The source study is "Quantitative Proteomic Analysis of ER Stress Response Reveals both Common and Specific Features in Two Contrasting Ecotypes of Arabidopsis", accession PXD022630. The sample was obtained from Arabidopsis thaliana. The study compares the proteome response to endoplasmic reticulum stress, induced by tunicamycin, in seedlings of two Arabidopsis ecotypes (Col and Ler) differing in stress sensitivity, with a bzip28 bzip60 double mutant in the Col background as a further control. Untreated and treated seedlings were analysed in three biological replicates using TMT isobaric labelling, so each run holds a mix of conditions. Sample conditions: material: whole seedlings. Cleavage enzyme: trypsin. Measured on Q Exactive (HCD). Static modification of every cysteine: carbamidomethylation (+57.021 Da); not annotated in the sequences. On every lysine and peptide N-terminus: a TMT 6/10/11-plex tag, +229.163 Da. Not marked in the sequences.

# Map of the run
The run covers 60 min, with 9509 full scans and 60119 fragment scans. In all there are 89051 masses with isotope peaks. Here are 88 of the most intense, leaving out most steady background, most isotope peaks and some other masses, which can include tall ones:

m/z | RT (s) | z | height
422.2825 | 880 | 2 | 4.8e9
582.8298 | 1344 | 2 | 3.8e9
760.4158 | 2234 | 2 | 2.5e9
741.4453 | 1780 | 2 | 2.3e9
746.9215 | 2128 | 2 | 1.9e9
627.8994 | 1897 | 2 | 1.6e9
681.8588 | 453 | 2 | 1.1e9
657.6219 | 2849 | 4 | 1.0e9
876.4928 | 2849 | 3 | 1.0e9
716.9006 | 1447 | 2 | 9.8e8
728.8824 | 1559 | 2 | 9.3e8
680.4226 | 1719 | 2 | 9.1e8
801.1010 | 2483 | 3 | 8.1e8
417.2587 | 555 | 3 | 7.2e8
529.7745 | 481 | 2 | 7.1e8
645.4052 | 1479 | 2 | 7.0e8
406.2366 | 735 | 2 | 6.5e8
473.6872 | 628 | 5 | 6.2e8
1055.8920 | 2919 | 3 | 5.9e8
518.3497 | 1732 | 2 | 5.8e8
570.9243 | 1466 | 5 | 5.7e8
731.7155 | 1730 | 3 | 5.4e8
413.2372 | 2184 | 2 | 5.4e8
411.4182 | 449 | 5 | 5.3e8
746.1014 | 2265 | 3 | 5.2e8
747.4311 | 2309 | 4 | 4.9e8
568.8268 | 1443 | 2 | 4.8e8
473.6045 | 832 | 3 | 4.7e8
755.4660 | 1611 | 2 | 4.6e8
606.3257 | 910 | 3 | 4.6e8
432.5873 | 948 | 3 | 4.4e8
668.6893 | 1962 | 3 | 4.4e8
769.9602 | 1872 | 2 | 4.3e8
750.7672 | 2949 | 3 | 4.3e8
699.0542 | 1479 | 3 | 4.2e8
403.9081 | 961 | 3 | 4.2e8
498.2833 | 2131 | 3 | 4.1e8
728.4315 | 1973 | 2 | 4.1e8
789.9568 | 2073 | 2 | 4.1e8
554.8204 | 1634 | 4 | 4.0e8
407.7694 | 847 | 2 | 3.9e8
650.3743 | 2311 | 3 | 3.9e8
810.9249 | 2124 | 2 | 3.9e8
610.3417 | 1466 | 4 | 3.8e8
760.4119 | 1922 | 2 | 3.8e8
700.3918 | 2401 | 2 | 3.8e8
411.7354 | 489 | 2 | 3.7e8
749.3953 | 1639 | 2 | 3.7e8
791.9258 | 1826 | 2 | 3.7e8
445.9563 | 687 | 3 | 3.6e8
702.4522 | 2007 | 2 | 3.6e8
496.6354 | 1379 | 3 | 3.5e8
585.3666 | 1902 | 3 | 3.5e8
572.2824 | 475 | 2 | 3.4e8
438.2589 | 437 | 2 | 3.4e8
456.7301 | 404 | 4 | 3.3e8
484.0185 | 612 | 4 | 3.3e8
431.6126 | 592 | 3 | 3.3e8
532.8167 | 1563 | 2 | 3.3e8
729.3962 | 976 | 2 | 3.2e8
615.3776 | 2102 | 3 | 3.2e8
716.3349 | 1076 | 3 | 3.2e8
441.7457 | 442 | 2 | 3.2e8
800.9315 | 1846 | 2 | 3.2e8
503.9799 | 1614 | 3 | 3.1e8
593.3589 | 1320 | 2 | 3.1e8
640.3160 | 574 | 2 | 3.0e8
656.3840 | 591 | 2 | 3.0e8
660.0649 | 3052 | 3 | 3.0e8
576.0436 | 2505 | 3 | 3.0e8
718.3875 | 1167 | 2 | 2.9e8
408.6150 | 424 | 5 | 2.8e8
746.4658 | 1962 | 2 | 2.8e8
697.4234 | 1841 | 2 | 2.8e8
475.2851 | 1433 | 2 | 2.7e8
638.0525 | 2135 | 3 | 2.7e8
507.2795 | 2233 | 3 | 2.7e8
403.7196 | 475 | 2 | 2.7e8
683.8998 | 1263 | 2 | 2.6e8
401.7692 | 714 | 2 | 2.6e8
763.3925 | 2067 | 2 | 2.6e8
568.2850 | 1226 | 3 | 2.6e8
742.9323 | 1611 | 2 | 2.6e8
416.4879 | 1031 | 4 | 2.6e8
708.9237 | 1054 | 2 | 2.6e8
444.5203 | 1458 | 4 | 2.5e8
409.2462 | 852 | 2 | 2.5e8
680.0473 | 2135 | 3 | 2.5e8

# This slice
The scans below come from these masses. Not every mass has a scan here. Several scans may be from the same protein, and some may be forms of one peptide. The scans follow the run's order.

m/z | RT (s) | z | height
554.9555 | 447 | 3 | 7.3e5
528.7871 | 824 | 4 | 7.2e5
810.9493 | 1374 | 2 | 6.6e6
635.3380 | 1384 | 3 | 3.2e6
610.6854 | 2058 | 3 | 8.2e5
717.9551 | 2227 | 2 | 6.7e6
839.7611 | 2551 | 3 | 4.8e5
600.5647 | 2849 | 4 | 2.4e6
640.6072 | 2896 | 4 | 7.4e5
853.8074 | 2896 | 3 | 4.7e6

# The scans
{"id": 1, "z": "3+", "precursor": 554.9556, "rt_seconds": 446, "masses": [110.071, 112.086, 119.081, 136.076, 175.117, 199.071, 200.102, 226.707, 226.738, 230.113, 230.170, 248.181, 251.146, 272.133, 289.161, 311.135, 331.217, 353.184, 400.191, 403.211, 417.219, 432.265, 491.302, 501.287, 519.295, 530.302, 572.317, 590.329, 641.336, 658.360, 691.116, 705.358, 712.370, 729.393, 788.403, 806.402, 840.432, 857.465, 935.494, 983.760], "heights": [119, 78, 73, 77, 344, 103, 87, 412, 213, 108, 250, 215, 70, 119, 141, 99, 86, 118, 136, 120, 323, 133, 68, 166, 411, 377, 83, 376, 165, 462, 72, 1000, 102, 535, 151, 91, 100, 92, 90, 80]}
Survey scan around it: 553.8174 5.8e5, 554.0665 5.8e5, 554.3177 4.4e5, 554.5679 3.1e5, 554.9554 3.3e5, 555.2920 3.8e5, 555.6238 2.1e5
Peak labels: 175.117 y1 +R, 289.161 y2 +N, 417.219 y3 +Q, 530.302 y4 +L, 658.360 y5 +Q, 729.393 y6 +A, 857.465 y7 +Q, 331.217 b1 +T, 432.265 b2 +T, 519.295 b3 +S, 590.329 b4 +A, 705.358 b5 +D, 806.402 b6 +T, 272.133 y2-17, 400.191 y3-17, 641.336 y5-17, 712.370 y6-17, 840.432 y7-17, 501.287 b3-18, 572.317 b4-18, 788.403 b6-18, 491.302 a3, 200.102 int(QA), 230.113 int(TQ), 112.086 imm. R-17, 230.170 intact tag
Candidate peptides:
- TTSADTQAQLQNR: confident
From: Protein MODIFIER OF SNC1 1 (MOS1, Q9SB63)

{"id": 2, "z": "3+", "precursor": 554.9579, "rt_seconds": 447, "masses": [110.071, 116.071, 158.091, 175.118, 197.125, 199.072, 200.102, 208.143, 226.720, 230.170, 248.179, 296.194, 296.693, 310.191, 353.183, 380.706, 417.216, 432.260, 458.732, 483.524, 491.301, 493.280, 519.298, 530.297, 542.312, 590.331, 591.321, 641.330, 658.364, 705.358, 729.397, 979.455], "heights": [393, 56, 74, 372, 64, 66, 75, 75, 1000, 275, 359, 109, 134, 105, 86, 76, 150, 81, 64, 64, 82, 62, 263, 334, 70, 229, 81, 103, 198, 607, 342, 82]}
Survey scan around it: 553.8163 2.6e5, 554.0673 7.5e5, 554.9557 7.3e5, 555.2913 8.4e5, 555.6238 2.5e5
Same precursor as scan 1 and at about the same time. Recurring here: that scan's b3, b4, b5, y1, y3, y4, y5 and y6.
Peak labels: 175.118 y1 +R, 417.216 y3 +QN, 530.297 y4 +L, 658.364 y5 +Q, 729.397 y6 +A, 432.260 b2 +TT, 519.298 b3 +S, 590.331 b4 +A, 705.358 b5 +D, 158.091 y1-17, 641.330 y5-17, 491.301 a3, 200.102 int(QA), 230.170 intact tag
Candidate peptides:
- TTSADTQAQLQNR: confident
From: Protein MODIFIER OF SNC1 1 (MOS1, Q9SB63)

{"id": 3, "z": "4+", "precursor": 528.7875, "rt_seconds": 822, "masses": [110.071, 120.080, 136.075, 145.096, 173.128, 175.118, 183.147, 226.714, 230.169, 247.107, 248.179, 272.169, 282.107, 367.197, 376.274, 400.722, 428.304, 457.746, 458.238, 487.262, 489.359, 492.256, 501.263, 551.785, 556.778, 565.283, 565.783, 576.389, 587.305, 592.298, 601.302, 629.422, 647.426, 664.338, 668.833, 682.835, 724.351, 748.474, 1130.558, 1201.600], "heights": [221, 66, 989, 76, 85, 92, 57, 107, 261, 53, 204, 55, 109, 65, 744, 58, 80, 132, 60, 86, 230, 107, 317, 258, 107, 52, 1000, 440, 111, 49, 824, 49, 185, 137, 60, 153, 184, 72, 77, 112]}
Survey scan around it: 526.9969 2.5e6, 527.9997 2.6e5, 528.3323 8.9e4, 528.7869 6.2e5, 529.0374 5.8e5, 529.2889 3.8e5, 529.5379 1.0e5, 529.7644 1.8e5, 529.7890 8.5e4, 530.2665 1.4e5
Peak labels: 376.274 y1 +K, 489.359 y2 +L, 576.389 y3 +S, 647.426 y4 +A, 748.474 y5 +T, 400.722 b5^2+, 457.746 b6^2+ +N, 501.263 b7^2+ +S, 1130.558 b8 +E, 565.783 b8^2+, 1201.600 b9 +A, 601.302 b9^2+, 682.835 b10^2+ +Y, 629.422 y4-18, 492.256 b7-18^2+, 556.778 b8-18^2+, 592.298 b9-18^2+, 724.351 b11-18^2+, 136.075 imm. Y, 230.169 intact tag
Candidate peptides:
- RGEVENSEAYTASLK: confident
From: Probable sucrose-phosphatase 2 (SPP2, Q9SJ66)

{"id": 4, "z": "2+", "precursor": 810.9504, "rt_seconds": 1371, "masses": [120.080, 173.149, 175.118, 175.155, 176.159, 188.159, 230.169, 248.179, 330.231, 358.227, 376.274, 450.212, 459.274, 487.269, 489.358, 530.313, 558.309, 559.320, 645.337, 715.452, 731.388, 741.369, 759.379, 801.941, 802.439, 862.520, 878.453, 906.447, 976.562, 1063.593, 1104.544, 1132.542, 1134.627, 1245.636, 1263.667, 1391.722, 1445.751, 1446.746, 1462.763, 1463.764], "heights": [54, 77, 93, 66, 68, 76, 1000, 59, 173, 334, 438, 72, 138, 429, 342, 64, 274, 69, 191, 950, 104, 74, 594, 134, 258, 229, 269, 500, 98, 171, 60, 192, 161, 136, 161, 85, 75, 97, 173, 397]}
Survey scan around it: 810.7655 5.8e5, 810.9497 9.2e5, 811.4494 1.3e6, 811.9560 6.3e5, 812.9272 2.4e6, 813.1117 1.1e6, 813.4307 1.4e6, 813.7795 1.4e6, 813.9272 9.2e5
Peak labels: 376.274 y1 +K, 489.358 y2 +L, 715.452 y4 +PE, 862.520 y5 +F, 976.562 y6 +N, 1063.593 y7 +S, 1134.627 y8 +A, 1263.667 y9 +E, 358.227 b1 +Q, 487.269 b2 +E, 558.309 b3 +A, 645.337 b4 +S, 759.379 b5 +N, 906.447 b6 +F, 1132.542 b8 +PE, 1245.636 b9 +L, 741.369 b5-18, 330.231 a1, 459.274 a2, 530.313 a3, 731.388 a5, 878.453 a6, 1104.544 a8, 801.941 parent-18^2+, 802.439 parent-17^2+, 120.080 imm. F, 230.169 intact tag, 559.320 b3 isotope
Candidate peptides:
- QEASNFPELK: confident
From: Probable sucrose-phosphatase 2 (SPP2, Q9SJ66)

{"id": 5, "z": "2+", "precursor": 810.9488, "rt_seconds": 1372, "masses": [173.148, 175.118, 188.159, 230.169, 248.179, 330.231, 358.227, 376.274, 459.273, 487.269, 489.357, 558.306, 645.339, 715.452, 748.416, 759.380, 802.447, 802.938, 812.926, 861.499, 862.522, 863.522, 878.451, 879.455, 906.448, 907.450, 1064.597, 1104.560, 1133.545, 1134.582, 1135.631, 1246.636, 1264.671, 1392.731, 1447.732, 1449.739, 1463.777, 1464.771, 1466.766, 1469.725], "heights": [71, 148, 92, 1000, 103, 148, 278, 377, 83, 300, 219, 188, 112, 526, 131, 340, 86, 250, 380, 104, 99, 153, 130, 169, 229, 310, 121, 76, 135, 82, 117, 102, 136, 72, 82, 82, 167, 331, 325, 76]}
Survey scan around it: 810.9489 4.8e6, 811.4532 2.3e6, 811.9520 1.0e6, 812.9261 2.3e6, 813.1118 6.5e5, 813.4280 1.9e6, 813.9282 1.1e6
Same precursor as scan 4 and at about the same time. Recurring here: that scan's b3, b4, b5, b6, y1, y2, y4 and y5.
Peak labels: 376.274 y1 +K, 489.357 y2 +L, 715.452 y4 +PE, 862.522 y5 +F, 358.227 b1 +Q, 487.269 b2 +E, 558.306 b3 +A, 645.339 b4 +S, 759.380 b5 +N, 906.448 b6 +F, 1246.636 y9-17, 330.231 a1, 459.273 a2, 878.451 a6, 230.169 intact tag
Candidate peptides:
- QEASNFPELK: confident
From: Probable sucrose-phosphatase 2 (SPP2, Q9SJ66)

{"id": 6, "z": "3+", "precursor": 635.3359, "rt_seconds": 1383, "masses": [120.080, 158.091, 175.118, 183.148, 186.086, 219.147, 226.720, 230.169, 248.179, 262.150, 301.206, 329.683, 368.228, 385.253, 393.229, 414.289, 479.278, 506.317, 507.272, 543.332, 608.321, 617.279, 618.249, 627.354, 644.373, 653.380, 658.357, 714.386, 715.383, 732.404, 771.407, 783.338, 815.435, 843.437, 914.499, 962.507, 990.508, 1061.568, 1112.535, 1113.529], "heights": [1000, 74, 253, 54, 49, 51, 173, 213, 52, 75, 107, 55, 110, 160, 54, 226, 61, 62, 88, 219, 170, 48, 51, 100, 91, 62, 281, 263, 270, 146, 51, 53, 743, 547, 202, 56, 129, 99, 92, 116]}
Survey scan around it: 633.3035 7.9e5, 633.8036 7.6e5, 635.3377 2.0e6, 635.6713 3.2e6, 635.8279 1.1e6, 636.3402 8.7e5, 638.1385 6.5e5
Peak labels: 175.118 y1 +R, 385.253 y3 +PI, 627.354 y5 +NQ, 714.386 y6 +S, 815.435 y7 +T, 914.499 y8 +V, 1061.568 y9 +F, 301.206 b1 +A, 414.289 b2 +L, 543.332 b3 +E, 658.357 b4 +D, 715.383 b5 +G, 843.437 b6 +Q, 990.508 b7 +F, 158.091 y1-17, 368.228 y3-17, 962.507 a7, 186.086 int(GQ), 120.080 imm. F, 230.169 intact tag
Candidate peptides:
- ALEDGQFVTSNQPIR: confident
From: Protein MODIFIER OF SNC1 1 (MOS1, Q9SB63)

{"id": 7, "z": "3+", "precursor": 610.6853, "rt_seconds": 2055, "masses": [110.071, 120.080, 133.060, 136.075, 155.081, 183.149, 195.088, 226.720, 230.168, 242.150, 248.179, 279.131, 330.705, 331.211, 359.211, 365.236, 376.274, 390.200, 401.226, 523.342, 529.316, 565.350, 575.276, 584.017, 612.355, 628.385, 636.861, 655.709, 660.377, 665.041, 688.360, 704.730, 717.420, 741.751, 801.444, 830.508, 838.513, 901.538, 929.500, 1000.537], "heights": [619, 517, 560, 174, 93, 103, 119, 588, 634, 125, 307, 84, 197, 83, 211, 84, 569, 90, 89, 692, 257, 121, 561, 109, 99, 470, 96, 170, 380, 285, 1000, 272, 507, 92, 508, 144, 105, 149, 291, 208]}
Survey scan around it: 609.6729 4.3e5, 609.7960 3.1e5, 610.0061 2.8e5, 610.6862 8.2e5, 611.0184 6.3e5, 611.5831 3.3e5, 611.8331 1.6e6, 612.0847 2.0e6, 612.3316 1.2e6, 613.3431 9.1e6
Peak labels: 376.274 y1 +K, 523.342 y2 +F, 330.705 y3^2+ +H, 717.420 y4 +G, 359.211 y4^2+, 830.508 y5 +I, 901.538 y6 +A, 628.385 y9^2+ +IIQ, 390.200 b1 +C, 575.276 b4 +AGG, 688.360 b5 +I, 801.444 b6 +I, 929.500 b7 +Q, 1000.537 b8 +A, 195.088 int(GH), 242.150 int(IQ), 110.071 imm. H, 120.080 imm. F, 230.168 intact tag, 331.211 y3^2+ isotope
Candidate peptides:
- CAGGIIQAIGHFK: confident
From: Probable sucrose-phosphatase 2 (SPP2, Q9SJ66)

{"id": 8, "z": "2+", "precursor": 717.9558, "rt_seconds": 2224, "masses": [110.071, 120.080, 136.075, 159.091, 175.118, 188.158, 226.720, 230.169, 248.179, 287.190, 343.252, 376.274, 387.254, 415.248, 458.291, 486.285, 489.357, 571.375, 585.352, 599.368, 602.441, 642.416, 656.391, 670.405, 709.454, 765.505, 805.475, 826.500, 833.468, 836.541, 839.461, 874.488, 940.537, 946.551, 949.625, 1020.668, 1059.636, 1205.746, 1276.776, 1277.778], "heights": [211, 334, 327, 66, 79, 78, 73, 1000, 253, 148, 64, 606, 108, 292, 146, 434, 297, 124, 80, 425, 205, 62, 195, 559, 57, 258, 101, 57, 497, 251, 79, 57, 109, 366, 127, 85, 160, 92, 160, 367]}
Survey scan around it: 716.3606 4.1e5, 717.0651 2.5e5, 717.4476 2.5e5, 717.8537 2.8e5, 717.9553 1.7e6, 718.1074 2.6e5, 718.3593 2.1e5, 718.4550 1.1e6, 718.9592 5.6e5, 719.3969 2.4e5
Peak labels: 376.274 y1 +K, 489.357 y2 +L, 602.441 y3 +L, 765.505 y4 +Y, 836.541 y5 +A, 949.625 y6 +L, 1020.668 y7 +A, 287.190 b1 +G, 415.248 b2 +Q, 486.285 b3 +A, 599.368 b4 +L, 670.405 b5 +A, 833.468 b6 +Y, 946.551 b7 +L, 1059.636 b8 +L, 387.254 a2, 458.291 a3, 571.375 a4, 642.416 a5, 805.475 a6, 136.075 imm. Y, 230.169 intact tag
Candidate peptides:
- GQALAYLLK: confident
From: Probable sucrose-phosphatase 2 (SPP2, Q9SJ66) (or a close relative)

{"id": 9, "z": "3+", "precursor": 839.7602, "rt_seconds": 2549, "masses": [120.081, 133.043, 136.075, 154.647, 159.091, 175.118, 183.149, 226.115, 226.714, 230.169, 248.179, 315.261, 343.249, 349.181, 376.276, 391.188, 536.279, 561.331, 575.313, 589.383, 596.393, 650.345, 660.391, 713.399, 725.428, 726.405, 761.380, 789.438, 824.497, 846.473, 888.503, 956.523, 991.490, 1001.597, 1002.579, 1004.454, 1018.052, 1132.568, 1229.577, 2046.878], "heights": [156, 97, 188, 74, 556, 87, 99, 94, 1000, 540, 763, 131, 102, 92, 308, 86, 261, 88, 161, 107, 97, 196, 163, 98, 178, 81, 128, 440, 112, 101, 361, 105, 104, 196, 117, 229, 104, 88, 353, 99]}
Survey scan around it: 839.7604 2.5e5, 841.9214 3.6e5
Peak labels: 175.118 y1 +R, 391.188 y3 +SE, 575.313 y5 +AL, 761.380 y7 +AD, 1004.454 y9 +NE, 1229.577 y11 +PQ, 343.249 b1 +I, 561.331 b3 +M(+15.99)A, 660.391 b4 +V, 789.438 b5 +E, 888.503 b6 +V, 1001.597 b7 +L, 596.393 b4-64, 725.428 b5-64, 824.497 b6-64, 315.261 a1, 159.091 imm. W, 230.169 intact tag
Candidate peptides:
- IM(+15.99)AVEVLWTPQNEADALSER: confident
From: FLUCTUATING-LIGHT-ACCLIMATION protein 1, chloroplastic (FLAP1, Q8RWI0)

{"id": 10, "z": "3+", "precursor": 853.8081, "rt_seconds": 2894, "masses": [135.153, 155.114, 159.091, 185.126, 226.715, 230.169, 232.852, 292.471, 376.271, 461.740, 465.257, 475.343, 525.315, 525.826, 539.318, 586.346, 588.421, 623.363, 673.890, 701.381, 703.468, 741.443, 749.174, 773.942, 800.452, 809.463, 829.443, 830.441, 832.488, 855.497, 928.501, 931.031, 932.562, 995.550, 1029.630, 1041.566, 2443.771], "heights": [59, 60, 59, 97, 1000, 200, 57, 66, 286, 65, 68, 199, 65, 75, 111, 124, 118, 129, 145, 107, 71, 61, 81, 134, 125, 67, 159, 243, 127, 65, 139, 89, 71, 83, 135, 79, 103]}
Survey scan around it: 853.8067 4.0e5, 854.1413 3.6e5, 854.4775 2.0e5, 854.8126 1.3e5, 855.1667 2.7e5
Peak labels: 376.271 y1 +K, 475.343 y2 +V, 588.421 y3 +I, 932.562 y6 +GTW, 1029.630 y7 +P, 673.890 y10^2+ +DTT, 586.346 b3 +VWA, 701.381 b4 +D, 829.443 b5 +Q, 928.501 b6 +V, 1041.566 b7 +L, 159.091 imm. W, 230.169 intact tag
Candidate peptides:
- VWADQVLATDTTPGTWIVK: confident
From: Probable sucrose-phosphatase 2 (SPP2, Q9SJ66)

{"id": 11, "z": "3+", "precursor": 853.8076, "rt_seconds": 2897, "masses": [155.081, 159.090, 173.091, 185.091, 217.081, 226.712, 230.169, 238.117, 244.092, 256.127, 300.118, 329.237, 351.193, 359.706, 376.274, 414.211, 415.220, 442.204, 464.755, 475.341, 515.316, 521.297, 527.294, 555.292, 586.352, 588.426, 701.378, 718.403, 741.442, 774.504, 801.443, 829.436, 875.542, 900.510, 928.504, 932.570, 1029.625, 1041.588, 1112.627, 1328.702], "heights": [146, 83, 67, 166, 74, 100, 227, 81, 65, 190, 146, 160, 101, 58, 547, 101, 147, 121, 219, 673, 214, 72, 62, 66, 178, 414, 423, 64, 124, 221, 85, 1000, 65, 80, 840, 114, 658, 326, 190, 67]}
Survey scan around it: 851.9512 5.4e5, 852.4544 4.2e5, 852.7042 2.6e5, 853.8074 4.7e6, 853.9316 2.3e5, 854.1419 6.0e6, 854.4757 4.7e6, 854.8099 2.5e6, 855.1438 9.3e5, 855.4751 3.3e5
The same precursor as scan 10 and at about the same time. Recurring here: scan 10's b5, b6, b7, y1, y2, y3, y6 and y7.
Peak labels: 376.274 y1 +K, 475.341 y2 +V, 588.426 y3 +I, 774.504 y4 +W, 932.570 y6 +GT, 1029.625 y7 +P, 329.237 b1 +V, 515.316 b2 +W, 586.352 b3 +A, 701.378 b4 +D, 829.436 b5 +Q, 928.504 b6 +V, 1041.588 b7 +L, 1112.627 b8 +A, 1328.702 b10 +TD, 801.443 a5, 900.510 a6, 155.081 int(PG), 173.091 int(AT), 217.081 int(TD), 238.117 int(TPG-18), 244.092 int(DQ), 256.127 int(TPG), 442.204 int(PGTW), 555.292 int(PGTWI), 159.090 imm. W, 230.169 intact tag
Candidate peptides:
- VWADQVLATDTTPGTWIVK: confident
From: Probable sucrose-phosphatase 2 (SPP2, Q9SJ66)

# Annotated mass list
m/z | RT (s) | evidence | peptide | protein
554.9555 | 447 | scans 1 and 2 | TTSADTQAQLQNR | MOS1
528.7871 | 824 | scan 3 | RGEVENSEAYTASLK | SPP2
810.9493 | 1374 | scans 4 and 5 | QEASNFPELK | SPP2
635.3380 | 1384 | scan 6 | ALEDGQFVTSNQPIR | MOS1
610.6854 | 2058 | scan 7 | CAGGIIQAIGHFK | SPP2
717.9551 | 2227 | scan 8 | GQALAYLLK | SPP2 (or a close relative)
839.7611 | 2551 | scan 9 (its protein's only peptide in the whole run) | IM(+15.99)AVEVLWTPQNEADALSER | FLAP1 (rests on one peptide)
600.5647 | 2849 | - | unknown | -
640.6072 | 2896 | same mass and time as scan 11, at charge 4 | VWADQVLATDTTPGTWIVK | SPP2
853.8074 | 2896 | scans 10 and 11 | VWADQVLATDTTPGTWIVK | SPP2

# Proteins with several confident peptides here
- Scans 1, 2 and 6: 2 peptides of Protein MODIFIER OF SNC1 1 (MOS1, Q9SB63). These scans cover residues 1100-1114 and 1273-1285 of its 1412 residues.
- Scans 3, 4, 5, 7, 8, 10 and 11: 5 peptides of Probable sucrose-phosphatase 2 (SPP2, Q9SJ66). These scans cover residues 109-118, 177-185, 248-260, 299-313 and 353-371 of its 422 residues. 1 of the peptides could also come from a close relative.